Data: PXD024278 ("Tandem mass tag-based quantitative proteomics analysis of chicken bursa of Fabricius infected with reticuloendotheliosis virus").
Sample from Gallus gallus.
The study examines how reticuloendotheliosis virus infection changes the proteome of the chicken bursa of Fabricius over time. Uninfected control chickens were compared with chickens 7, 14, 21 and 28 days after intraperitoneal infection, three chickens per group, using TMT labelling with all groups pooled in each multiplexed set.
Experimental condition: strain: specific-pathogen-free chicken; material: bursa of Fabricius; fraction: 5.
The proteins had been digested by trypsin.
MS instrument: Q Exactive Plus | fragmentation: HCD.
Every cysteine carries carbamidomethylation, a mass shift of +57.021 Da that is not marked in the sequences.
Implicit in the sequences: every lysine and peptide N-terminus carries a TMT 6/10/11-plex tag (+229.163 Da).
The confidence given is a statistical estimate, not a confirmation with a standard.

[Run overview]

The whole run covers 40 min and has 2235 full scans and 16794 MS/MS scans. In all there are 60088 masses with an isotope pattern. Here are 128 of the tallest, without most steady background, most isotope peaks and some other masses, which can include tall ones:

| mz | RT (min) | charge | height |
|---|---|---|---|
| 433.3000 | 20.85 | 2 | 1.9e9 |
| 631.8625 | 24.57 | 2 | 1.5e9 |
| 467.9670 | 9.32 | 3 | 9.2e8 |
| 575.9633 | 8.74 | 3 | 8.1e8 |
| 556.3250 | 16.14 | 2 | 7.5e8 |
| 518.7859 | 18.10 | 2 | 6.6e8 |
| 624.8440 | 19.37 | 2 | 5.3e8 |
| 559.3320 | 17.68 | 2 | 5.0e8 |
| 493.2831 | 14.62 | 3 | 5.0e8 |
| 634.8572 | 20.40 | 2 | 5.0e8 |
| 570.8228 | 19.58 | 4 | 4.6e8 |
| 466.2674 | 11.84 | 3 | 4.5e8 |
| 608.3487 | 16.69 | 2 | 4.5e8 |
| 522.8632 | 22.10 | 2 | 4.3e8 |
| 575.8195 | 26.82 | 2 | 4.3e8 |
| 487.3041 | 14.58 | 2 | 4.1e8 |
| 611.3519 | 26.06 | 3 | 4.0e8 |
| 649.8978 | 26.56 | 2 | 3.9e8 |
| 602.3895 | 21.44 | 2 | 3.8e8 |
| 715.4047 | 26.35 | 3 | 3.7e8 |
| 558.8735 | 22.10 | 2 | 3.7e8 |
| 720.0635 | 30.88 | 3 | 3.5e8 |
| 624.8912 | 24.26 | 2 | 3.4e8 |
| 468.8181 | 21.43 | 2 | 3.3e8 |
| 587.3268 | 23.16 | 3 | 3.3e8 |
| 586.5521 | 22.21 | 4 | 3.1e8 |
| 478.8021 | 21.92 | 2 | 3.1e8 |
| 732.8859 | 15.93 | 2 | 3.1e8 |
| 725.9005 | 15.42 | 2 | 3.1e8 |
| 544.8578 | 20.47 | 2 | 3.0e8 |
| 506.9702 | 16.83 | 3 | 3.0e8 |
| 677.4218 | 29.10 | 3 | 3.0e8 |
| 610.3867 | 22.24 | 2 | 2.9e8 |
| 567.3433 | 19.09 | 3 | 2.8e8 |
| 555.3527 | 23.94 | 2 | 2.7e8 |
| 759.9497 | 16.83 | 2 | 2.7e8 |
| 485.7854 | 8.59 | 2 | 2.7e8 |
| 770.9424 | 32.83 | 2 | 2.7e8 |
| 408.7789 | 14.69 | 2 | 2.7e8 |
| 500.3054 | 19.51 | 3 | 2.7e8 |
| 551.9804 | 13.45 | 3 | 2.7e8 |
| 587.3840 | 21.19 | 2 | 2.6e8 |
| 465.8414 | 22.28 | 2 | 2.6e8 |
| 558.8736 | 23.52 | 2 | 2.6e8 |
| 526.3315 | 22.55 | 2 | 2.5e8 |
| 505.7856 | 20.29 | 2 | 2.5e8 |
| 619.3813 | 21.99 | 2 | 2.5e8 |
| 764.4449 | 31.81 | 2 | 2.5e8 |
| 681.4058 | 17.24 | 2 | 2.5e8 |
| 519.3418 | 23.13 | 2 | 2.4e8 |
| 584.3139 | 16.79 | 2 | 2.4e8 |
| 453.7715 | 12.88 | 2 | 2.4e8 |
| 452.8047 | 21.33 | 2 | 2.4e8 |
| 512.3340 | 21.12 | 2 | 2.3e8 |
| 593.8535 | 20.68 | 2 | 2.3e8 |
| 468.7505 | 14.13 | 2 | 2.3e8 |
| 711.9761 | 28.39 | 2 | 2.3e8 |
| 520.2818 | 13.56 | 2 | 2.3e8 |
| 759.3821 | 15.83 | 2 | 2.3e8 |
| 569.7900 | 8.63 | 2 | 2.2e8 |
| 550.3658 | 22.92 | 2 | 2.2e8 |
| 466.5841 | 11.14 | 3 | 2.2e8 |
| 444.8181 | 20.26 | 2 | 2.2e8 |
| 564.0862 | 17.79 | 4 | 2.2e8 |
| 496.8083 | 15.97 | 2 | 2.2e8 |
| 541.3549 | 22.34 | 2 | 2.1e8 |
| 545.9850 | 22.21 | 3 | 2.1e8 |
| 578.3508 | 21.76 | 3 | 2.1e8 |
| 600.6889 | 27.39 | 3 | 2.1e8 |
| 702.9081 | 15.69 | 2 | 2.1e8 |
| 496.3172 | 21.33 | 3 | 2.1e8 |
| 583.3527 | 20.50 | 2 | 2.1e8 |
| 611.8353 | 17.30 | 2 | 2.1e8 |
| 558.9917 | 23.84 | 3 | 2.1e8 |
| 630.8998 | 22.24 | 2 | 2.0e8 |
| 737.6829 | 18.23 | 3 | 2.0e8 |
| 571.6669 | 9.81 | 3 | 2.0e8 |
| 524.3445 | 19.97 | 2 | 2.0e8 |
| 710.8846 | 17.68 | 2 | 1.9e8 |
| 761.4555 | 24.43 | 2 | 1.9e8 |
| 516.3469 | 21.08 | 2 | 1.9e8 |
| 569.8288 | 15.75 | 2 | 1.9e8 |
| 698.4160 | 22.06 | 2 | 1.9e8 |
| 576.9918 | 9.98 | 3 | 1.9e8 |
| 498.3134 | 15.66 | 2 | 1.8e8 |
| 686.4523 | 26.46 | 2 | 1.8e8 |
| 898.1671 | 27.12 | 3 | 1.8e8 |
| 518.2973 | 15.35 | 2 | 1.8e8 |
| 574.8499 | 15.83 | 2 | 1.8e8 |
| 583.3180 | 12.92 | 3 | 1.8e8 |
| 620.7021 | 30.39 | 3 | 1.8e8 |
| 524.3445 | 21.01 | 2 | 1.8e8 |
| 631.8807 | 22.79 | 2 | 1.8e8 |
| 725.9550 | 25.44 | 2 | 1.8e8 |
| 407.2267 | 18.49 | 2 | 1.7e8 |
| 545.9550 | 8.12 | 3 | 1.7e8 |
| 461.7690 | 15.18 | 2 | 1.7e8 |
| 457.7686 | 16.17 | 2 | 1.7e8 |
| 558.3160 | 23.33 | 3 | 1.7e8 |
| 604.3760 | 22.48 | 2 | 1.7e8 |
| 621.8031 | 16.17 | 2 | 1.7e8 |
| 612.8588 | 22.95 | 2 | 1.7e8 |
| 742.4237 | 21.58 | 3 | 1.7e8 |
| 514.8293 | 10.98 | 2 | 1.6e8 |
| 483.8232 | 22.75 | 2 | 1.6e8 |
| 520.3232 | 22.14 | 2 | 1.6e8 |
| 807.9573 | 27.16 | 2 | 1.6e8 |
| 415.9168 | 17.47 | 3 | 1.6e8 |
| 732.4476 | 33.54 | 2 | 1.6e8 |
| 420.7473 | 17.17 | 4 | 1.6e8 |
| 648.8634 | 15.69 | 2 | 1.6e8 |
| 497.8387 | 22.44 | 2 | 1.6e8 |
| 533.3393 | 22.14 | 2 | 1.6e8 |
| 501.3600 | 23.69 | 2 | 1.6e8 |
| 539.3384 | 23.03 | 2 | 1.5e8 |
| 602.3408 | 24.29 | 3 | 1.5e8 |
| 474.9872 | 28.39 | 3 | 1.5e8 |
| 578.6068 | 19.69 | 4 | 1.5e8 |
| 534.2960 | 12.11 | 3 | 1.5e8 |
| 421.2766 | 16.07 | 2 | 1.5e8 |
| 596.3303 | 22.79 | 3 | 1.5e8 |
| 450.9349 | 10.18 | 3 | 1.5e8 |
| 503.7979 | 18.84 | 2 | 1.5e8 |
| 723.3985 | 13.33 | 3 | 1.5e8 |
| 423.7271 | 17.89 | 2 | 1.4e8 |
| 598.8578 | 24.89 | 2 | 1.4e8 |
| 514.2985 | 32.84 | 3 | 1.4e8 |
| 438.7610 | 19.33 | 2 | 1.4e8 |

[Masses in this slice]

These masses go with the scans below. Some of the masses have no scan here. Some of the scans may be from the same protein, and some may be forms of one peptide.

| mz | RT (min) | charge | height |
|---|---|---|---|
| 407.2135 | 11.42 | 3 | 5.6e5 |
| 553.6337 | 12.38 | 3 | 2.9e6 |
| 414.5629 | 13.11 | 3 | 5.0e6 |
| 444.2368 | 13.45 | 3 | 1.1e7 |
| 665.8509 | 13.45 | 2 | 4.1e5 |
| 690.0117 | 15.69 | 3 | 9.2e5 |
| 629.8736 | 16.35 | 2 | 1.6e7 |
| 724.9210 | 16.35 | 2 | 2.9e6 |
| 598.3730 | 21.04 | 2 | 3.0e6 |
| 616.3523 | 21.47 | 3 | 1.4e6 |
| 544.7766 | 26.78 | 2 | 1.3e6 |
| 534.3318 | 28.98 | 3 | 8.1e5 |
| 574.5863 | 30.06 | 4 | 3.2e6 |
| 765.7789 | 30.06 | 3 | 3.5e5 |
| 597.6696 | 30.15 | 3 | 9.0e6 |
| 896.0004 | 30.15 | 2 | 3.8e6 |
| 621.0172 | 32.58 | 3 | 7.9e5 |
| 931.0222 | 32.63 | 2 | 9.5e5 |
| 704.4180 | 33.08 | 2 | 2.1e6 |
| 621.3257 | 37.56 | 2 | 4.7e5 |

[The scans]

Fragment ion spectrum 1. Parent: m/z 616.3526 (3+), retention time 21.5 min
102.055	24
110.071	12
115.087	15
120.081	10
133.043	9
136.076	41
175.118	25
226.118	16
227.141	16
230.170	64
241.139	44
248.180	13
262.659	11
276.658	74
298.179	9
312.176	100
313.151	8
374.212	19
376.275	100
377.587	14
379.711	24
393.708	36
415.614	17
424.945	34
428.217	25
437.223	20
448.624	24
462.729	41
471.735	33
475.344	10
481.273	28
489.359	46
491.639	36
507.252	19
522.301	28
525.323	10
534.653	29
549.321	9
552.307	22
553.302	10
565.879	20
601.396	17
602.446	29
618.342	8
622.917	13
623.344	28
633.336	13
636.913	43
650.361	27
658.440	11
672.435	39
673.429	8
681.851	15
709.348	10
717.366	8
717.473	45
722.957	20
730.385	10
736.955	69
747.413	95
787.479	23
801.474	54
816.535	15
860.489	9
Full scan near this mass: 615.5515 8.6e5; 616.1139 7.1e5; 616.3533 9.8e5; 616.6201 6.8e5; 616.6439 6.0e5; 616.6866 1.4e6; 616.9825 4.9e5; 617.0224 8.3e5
Matches: {"GGHAAYSSAVDLIK": "99%"}
Fragment assignments:
y1 +K	376.275
y2 +I	489.359
y3 +L	602.446
y4 +D	717.473
y5 +V	816.535
b3 +GGH	481.273
b3^2	241.139
b4 +A	552.307
b4^2	276.658
b5 +A	623.344
b5^2	312.176
b6^2 +Y	393.708
b7^2 +S	437.223
b7-18^2	428.217
b8-18^2	471.735
b9-18^2	507.252
imm(H)	110.071
imm(Y)	136.076
whole tag	230.170

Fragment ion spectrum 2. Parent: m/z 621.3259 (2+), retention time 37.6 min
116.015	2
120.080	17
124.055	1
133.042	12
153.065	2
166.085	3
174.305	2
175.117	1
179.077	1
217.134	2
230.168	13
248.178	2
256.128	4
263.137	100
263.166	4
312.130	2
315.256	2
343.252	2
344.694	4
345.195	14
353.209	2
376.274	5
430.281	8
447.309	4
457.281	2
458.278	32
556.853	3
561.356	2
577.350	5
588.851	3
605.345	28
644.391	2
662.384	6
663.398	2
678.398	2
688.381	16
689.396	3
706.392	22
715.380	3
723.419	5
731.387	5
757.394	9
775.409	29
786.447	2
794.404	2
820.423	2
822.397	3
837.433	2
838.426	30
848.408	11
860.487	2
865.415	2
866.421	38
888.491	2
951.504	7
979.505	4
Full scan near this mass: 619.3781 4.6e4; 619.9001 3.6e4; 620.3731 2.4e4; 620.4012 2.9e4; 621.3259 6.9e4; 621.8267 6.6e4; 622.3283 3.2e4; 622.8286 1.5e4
Matches: {"DLFTCIPF": "99%"}
Fragment assignments:
y1 +F	166.085
y2 +P	263.137
b1 +D	345.195
b2 +L	458.278
b3 +F	605.345
b4 +T	706.392
b5 +C	866.421
b6 +I	979.505
b4-18	688.381
b5-18	848.408
a2	430.281
a3	577.350
a4	678.398
a5	838.426
imm(F)	120.080
imm(C(cam))	133.042
whole tag	230.168

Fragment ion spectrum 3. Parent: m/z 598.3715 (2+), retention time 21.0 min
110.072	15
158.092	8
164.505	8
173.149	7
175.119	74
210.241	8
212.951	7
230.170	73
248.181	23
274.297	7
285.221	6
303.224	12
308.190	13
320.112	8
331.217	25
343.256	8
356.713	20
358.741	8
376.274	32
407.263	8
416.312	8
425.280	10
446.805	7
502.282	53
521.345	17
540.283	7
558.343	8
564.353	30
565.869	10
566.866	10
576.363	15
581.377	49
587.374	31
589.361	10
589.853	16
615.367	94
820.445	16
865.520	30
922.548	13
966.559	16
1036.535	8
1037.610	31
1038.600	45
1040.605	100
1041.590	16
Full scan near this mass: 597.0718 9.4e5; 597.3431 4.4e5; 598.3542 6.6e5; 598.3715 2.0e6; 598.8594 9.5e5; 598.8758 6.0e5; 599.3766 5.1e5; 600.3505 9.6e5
Matches: {"TGNIPPLVR": "98%"}
Fragment assignments:
y1 +R	175.119
y5	581.377
y8 +GNI	865.520
b1 +T	331.217
b3 +GN	502.282
b4 +I	615.367
b7 +PPL	922.548
y1-17	158.092
y5-17	564.353
a1	303.224
a4	587.374
precursor-18^2	589.361
precursor-17^2	589.853
internal-PPLV	407.263
whole tag	230.170

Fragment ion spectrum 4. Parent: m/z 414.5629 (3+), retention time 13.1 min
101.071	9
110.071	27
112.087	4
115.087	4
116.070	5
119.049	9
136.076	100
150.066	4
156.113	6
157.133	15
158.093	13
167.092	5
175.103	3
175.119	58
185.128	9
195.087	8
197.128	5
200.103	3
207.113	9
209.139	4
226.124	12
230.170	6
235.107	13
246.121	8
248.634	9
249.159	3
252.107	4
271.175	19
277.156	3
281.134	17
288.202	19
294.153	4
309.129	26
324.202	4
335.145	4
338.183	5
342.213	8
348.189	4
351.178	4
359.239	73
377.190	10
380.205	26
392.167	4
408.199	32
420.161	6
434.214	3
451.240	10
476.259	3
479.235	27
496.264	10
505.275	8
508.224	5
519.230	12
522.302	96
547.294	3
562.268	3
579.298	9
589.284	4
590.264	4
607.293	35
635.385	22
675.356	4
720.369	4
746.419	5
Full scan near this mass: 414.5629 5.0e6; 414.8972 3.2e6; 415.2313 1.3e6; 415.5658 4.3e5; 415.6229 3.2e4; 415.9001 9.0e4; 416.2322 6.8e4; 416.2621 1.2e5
Matches: no peptide assigned

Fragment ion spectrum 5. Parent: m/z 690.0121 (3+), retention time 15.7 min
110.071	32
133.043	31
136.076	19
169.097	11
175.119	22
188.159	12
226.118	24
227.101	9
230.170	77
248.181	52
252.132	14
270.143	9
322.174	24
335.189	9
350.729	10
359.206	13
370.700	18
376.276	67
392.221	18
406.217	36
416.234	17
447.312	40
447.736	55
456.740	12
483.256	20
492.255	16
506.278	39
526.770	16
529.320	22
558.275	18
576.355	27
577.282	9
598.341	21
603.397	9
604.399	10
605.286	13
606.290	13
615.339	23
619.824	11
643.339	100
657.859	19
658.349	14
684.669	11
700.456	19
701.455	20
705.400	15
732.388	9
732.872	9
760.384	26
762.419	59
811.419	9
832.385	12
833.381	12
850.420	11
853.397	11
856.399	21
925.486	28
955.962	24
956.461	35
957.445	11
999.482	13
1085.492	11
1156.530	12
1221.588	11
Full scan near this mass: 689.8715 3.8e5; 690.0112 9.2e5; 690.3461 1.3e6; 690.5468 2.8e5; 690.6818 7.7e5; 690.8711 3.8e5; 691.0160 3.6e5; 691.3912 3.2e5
Matches: {"FEHPATACYGEEAK": "99%"}
Fragment assignments:
y1 +K	376.276
y2 +A	447.312
y3 +E	576.355
y4 +E	705.400
y5 +G	762.419
y6 +Y	925.486
y8 +AC	1156.530
b2 +FE	506.278
b3 +H	643.339
b3^2	322.174
b4^2 +P	370.700
b5 +A	811.419
b5^2	406.217
b6^2 +T	456.740
b7^2 +A	492.255
b6-18^2	447.736
b7-18^2	483.256
a3	615.339
internal-PA	169.097
internal-PAT-18	252.132
internal-PAT	270.143
imm(H)	110.071
imm(C(cam))	133.043
imm(Y)	136.076
whole tag	230.170

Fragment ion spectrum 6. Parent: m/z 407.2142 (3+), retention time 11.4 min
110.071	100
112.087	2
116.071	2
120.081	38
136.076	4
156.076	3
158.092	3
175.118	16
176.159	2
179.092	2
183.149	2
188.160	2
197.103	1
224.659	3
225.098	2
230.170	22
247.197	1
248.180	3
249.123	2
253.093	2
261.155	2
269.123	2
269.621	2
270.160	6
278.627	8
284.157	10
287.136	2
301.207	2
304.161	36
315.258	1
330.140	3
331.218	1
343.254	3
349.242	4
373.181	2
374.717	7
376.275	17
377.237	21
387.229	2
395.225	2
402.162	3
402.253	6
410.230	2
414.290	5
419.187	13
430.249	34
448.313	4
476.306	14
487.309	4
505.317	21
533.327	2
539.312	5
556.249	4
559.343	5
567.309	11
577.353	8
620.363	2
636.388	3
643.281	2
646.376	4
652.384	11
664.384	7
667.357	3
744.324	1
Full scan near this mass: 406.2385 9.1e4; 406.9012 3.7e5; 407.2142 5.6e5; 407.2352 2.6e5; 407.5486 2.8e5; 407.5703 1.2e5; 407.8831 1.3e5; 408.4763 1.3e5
Matches: {"FVTSHN[Deamidated]ER": "99%"}
Fragment assignments:
y1 +R	175.118
y2 +E	304.161
y3 +N[Deamidated]	419.187
y4 +H	556.249
y4^2	278.627
y5 +S	643.281
y6 +T	744.324
b1 +F	377.237
b2 +V	476.306
b3 +T	577.353
b4 +S	664.384
y1-17	158.092
y2-17	287.136
y3-17	402.162
y4-18^2	269.621
b3-18	559.343
b4-18	646.376
a1	349.242
a2	448.313
a4	636.388
internal-SH-28	197.103
internal-SH	225.098
internal-HN[Deamidated]	253.093
imm(H)	110.071
imm(R-17)	112.087
imm(F)	120.081
whole tag	230.170

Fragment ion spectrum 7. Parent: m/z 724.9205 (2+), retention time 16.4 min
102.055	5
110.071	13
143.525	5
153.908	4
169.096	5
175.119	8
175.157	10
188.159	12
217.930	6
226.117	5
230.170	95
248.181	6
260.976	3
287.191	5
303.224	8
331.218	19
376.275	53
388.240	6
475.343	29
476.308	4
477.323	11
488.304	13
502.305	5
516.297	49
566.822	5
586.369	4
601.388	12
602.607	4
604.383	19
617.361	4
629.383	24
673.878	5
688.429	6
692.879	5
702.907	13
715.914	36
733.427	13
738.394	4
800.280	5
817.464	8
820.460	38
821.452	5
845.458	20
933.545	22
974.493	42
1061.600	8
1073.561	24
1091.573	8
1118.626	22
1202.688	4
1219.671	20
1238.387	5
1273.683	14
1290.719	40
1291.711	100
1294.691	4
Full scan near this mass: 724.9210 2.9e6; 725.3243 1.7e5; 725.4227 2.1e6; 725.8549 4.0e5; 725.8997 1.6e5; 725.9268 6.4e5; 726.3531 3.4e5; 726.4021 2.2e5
Matches: {"TGQLSEEVK": "99%"}
Fragment assignments:
y1 +K	376.275
y2 +V	475.343
y3 +E	604.383
y4 +E	733.427
y5 +S	820.460
y6 +L	933.545
y7 +Q	1061.600
y8 +G	1118.626
b1 +T	331.218
b2 +G	388.240
b3 +Q	516.297
b4 +L	629.383
b6 +SE	845.458
b7 +E	974.493
b8 +V	1073.561
y3-18	586.369
a1	303.224
a3	488.304
a4	601.388
a6	817.464
precursor-18^2	715.914
imm(E)	102.055
whole tag	230.170

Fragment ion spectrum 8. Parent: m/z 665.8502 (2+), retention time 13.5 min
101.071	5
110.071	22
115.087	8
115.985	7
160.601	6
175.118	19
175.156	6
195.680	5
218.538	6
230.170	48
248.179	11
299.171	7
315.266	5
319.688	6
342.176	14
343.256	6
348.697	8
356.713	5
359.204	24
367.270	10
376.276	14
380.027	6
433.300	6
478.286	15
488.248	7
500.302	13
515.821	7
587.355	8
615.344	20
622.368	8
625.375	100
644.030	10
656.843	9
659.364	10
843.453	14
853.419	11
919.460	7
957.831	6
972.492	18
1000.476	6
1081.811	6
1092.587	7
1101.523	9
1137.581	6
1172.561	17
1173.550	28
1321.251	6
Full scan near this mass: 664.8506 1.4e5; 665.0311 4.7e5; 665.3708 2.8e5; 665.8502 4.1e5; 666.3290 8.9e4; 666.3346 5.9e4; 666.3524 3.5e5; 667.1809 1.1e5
Matches: {"TFHVEEPSR": "99%"}
Fragment assignments:
y1 +R	175.118
y3 +PS	359.204
y4 +E	488.248
y7 +HVE	853.419
y8 +F	1000.476
b2 +TF	478.286
b3 +H	615.344
b5 +VE	843.453
b6 +E	972.492
y3-17	342.176
a3	587.355
precursor-18^2	656.843
imm(H)	110.071
whole tag	230.170

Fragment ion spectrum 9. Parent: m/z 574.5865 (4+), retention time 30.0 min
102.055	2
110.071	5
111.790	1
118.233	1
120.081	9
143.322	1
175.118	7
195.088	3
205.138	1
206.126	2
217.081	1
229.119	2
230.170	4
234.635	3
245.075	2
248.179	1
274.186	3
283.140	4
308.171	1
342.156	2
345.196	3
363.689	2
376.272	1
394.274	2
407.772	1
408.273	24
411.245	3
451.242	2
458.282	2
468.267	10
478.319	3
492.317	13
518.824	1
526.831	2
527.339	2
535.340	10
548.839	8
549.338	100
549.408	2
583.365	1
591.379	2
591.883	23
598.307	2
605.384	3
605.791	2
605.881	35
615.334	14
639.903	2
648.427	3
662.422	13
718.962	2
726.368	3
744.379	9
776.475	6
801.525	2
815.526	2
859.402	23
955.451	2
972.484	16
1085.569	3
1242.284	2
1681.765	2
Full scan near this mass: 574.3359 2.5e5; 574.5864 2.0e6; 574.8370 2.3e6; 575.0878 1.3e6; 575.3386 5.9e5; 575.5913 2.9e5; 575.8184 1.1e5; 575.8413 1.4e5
Matches: {"DLKPANILLDEFGHVR": "99%"}
Fragment assignments:
y1 +R	175.118
y2 +V	274.186
y3 +H	411.245
y3^2	206.126
y4 +G	468.267
y4^2	234.635
y5 +F	615.334
y5^2	308.171
y6 +E	744.379
y7 +D	859.402
y8 +L	972.484
y9 +L	1085.569
b1 +D	345.196
b2 +L	458.282
b3^2 +K	408.273
b5^2 +PA	492.317
b6^2 +N	549.338
b7^2 +I	605.881
b8^2 +L	662.422
b9^2 +L	718.962
b10^2 +D	776.475
y4-17	451.242
y5-17	598.307
y6-18	726.368
y6-18^2	363.689
y8-17	955.451
internal-GH	195.088
internal-DE-28	217.081
internal-LD	229.119
internal-DE	245.075
internal-PAN	283.140
internal-FGH	342.156
imm(E)	102.055
imm(H)	110.071
imm(F)	120.081
whole tag	230.170

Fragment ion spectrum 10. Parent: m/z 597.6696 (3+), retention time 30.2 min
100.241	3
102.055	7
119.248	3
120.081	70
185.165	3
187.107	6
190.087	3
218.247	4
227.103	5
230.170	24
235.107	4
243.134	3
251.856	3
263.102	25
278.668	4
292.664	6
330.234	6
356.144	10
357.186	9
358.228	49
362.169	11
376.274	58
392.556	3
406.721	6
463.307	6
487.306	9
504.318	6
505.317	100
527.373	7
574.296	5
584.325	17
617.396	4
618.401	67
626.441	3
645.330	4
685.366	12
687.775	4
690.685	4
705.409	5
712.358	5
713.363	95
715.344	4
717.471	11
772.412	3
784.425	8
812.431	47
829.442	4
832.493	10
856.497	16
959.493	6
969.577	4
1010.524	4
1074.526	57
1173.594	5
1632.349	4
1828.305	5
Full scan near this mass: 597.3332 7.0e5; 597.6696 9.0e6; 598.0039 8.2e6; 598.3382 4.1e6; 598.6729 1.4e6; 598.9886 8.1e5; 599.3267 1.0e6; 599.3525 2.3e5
Matches: {"QPEEVFDVLEK": "99%"}
Fragment assignments:
y1 +K	376.274
y2 +E	505.317
y3 +L	618.401
y4 +V	717.471
y5 +D	832.493
b1 +Q	358.228
b3 +PE	584.325
b4 +E	713.363
b5 +V	812.431
b6 +F	959.493
b7 +D	1074.526
b8 +V	1173.594
y2-18	487.306
a1	330.234
a4	685.366
internal-PE	227.103
internal-FD-28	235.107
internal-LE	243.134
internal-FD	263.102
internal-PEE	356.144
internal-VFD	362.169
imm(E)	102.055
imm(F)	120.081
whole tag	230.170

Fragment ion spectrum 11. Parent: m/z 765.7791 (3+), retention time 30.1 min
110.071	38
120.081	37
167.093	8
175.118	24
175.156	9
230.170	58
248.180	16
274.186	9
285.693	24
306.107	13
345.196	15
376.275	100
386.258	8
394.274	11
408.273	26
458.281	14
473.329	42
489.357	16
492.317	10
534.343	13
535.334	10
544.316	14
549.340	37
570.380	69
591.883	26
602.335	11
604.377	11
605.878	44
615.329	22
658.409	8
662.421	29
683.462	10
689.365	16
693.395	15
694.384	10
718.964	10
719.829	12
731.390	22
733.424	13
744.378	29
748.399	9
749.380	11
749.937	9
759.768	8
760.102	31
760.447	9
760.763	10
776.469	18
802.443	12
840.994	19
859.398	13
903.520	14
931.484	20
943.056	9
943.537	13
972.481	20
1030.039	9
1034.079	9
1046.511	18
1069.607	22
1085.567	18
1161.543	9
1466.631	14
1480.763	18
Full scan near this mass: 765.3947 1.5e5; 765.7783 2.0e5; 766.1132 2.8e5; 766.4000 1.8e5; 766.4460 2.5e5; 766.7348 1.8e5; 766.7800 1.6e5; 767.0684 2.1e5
The same neutral mass as scan 9, in a different charge state and at about the same time. The peaks in common include scan 9's b10^2, y1, y2, y5, y6, y7, y8 and y9.
Matches: {"DLKPANILLDEFGHVR": "99%"}
Fragment assignments:
y1 +R	175.118
y2 +V	274.186
y5 +FGH	615.329
y6 +E	744.378
y7 +D	859.398
y8 +L	972.481
y9 +L	1085.567
y13	1480.763
b1 +D	345.196
b2 +L	458.281
b3^2 +K	408.273
b5^2 +PA	492.317
b6^2 +N	549.340
b7^2 +I	605.878
b8^2 +L	662.421
b9^2 +L	718.964
b10^2 +D	776.469
b11^2 +E	840.994
b13^2 +FG	943.056
precursor-18^3	759.768
precursor-17^3	760.102
imm(H)	110.071
imm(F)	120.081
whole tag	230.170

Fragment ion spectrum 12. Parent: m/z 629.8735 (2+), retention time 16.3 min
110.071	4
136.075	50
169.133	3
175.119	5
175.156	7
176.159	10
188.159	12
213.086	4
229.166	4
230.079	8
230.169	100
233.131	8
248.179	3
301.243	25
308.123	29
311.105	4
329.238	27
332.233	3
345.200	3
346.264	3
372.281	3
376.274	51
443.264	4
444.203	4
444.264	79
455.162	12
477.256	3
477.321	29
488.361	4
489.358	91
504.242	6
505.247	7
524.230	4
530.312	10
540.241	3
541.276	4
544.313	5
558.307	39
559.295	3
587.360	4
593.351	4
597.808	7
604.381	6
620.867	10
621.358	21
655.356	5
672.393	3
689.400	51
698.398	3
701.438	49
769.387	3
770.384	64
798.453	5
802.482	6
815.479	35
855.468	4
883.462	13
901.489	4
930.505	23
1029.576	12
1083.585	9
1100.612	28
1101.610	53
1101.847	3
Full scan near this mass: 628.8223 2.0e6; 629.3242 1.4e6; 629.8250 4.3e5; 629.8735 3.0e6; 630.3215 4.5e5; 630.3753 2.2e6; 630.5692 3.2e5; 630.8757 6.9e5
Matches: {"VDNPDIK": "99%"}
Fragment assignments:
y1 +K	376.274
y2 +I	489.358
y3 +D	604.381
y4 +P	701.438
y5 +N	815.479
y6 +D	930.505
b1 +V	329.238
b2 +D	444.264
b3 +N	558.307
b4 +P	655.356
b5 +D	770.384
b6 +I	883.462
y3-17	587.360
y5-17	798.453
b3-17	541.276
a1	301.243
a3	530.312
a6	855.468
precursor-18^2	620.867
precursor-17^2	621.358
internal-PD	213.086
whole tag	230.169

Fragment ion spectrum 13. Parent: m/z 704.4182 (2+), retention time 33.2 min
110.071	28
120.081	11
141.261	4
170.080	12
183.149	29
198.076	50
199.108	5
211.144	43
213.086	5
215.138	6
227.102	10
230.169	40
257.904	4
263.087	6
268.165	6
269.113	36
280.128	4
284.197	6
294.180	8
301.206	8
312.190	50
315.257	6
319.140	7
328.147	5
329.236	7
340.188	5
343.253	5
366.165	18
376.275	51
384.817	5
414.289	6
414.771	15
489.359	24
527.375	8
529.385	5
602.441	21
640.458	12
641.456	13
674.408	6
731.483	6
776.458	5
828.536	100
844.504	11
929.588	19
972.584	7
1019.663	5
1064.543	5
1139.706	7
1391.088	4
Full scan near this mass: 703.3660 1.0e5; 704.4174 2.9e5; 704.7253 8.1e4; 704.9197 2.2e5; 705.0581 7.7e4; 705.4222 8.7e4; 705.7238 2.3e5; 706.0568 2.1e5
Matches: unassigned

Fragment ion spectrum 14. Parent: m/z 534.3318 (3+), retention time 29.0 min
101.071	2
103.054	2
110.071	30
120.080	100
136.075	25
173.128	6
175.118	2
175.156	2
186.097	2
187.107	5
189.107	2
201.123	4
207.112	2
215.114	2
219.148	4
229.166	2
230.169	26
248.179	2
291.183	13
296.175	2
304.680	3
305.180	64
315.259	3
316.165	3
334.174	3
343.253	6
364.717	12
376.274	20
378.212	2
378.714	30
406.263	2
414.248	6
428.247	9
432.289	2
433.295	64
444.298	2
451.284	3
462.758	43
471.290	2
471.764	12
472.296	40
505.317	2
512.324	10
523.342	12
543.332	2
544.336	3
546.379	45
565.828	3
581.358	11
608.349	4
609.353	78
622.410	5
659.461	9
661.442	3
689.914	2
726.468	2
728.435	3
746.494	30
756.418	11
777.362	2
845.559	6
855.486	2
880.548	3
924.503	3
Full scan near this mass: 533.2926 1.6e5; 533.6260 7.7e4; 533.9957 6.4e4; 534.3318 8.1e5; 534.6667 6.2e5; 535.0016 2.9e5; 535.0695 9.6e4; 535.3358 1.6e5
Matches: {"IEHFVSILGK": "99%"}
Fragment assignments:
y1 +K	376.274
y2 +G	433.295
y3 +L	546.379
y4 +I	659.461
y5 +S	746.494
y6 +V	845.559
b1 +I	343.253
b2 +E	472.296
b3 +H	609.353
b3^2	305.180
b4 +F	756.418
b4^2	378.714
b5 +V	855.486
b5^2	428.247
b6^2 +S	471.764
b3-18^2	296.175
b6-18	924.503
b6-18^2	462.758
a1	315.259
a2	444.298
a3	581.358
internal-SI-28	173.128
internal-VS	187.107
internal-SI	201.123
internal-FVS-18	316.165
internal-FVS	334.174
imm(H)	110.071
imm(F)	120.080
whole tag	230.169

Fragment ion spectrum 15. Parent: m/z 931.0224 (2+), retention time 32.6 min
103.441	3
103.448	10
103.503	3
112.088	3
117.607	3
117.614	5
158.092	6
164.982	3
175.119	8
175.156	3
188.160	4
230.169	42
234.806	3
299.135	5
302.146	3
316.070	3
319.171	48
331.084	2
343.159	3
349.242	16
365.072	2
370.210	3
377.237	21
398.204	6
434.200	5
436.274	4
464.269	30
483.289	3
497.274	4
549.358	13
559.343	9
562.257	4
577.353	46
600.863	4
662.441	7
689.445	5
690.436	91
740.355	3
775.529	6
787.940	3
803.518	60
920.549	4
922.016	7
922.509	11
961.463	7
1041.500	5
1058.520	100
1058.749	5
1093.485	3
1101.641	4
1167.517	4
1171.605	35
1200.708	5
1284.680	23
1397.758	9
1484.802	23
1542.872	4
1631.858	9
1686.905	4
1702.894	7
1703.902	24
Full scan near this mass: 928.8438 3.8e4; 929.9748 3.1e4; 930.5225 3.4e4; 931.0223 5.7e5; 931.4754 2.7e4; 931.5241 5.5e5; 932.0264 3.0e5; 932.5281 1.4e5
Matches: {"FSLLLPSNVVQDSGR": "99%"}
Fragment assignments:
y1 +R	175.119
y3 +SG	319.171
y4 +D	434.200
y5 +Q	562.257
y9	961.463
y10 +P	1058.520
y11 +L	1171.605
y12 +L	1284.680
y13 +L	1397.758
y14 +S	1484.802
b1 +F	377.237
b2 +S	464.269
b3 +L	577.353
b4 +L	690.436
b5 +L	803.518
b8 +PSN	1101.641
b9 +V	1200.708
b12 +VQD	1542.872
b14 +SG	1686.905
y1-17	158.092
y3-17	302.146
y10-17	1041.500
b3-18	559.343
a1	349.242
a2	436.274
a3	549.358
a4	662.441
a5	775.529
precursor-18^2	922.016
precursor-17^2	922.509
internal-PSN	299.135
internal-VQD	343.159
internal-PSNV	398.204
internal-PSNVV	497.274
imm(R-17)	112.088
whole tag	230.169

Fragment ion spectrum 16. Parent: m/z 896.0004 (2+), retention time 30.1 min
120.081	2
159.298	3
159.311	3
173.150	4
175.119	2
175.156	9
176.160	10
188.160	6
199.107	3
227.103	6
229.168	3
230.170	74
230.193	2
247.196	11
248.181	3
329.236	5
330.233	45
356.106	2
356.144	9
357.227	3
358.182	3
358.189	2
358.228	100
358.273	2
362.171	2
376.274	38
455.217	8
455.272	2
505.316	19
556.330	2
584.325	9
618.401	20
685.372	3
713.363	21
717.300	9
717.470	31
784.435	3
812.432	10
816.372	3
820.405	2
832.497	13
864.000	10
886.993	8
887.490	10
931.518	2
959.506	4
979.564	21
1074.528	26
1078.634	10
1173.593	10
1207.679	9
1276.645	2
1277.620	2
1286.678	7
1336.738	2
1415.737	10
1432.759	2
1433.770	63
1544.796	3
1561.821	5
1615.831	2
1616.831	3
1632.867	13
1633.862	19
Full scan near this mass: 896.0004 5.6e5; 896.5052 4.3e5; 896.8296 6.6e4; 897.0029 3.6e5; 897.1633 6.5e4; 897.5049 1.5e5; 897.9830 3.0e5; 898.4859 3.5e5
The same neutral mass as scan 10, in a different charge state and at about the same time. Recurring here: that scan's b6, b7, b8, y1, y2, y3, y4 and y5.
Matches: {"QPEEVFDVLEK": "99%"}
Fragment assignments:
y1 +K	376.274
y2 +E	505.316
y3 +L	618.401
y4 +V	717.470
y5 +D	832.497
y6 +F	979.564
y7 +V	1078.634
y8 +E	1207.679
y10 +PE	1433.770
b1 +Q	358.228
b3 +PE	584.325
b4 +E	713.363
b5 +V	812.432
b6 +F	959.506
b7 +D	1074.528
b8 +V	1173.593
b9 +L	1286.678
b10 +E	1415.737
a1	330.233
a3	556.330
a4	685.372
a5	784.435
precursor-18^2	886.993
precursor-17^2	887.490
internal-PE-28	199.107
internal-PE	227.103
internal-PEE	356.144
internal-VFD	362.171
imm(F)	120.081
whole tag	230.170

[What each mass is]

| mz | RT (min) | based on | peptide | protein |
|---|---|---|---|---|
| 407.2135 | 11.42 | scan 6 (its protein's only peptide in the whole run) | FVTSHN[Deamidated]ER | IL18 (rests on one peptide) |
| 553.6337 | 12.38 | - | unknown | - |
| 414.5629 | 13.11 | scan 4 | unknown | - |
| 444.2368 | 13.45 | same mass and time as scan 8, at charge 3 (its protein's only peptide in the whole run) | TFHVEEPSR | PIGT (rests on one peptide) |
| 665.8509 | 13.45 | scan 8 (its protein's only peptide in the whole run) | TFHVEEPSR | PIGT (rests on one peptide) |
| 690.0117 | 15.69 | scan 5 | FEHPATACYGEEAK | A2M |
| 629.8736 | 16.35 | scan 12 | VDNPDIK | HDGFRP2 |
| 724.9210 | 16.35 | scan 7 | TGQLSEEVK | A2M |
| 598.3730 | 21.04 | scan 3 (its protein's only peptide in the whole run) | TGNIPPLVR | CSE1L (rests on one peptide) |
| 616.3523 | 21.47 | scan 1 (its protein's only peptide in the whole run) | GGHAAYSSAVDLIK | NPC1 (rests on one peptide) |
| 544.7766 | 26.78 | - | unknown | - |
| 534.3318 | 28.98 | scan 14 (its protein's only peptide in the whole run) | IEHFVSILGK | LRRC8D (rests on one peptide) |
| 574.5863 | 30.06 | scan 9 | DLKPANILLDEFGHVR | G protein-coupled receptor kinase (Q5ZJB8) |
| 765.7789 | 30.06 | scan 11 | DLKPANILLDEFGHVR | G protein-coupled receptor kinase (Q5ZJB8) |
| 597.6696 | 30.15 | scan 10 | QPEEVFDVLEK | STK4 |
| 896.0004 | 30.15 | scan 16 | QPEEVFDVLEK | STK4 |
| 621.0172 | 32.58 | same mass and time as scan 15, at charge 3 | FSLLLPSNVVQDSGR | A2M |
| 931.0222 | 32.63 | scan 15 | FSLLLPSNVVQDSGR | A2M |
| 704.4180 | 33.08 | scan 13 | unknown | - |
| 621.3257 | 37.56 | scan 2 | DLFTCIPF | A2M |

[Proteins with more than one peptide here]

- Scans 2, 5, 7 and 15: 4 peptides of Alpha-2-macroglobulin (A2M, A0A8V0ZSN0). These scans cover residues 81-88, 271-284, 941-955 and 1003-1011 of its 1492 residues.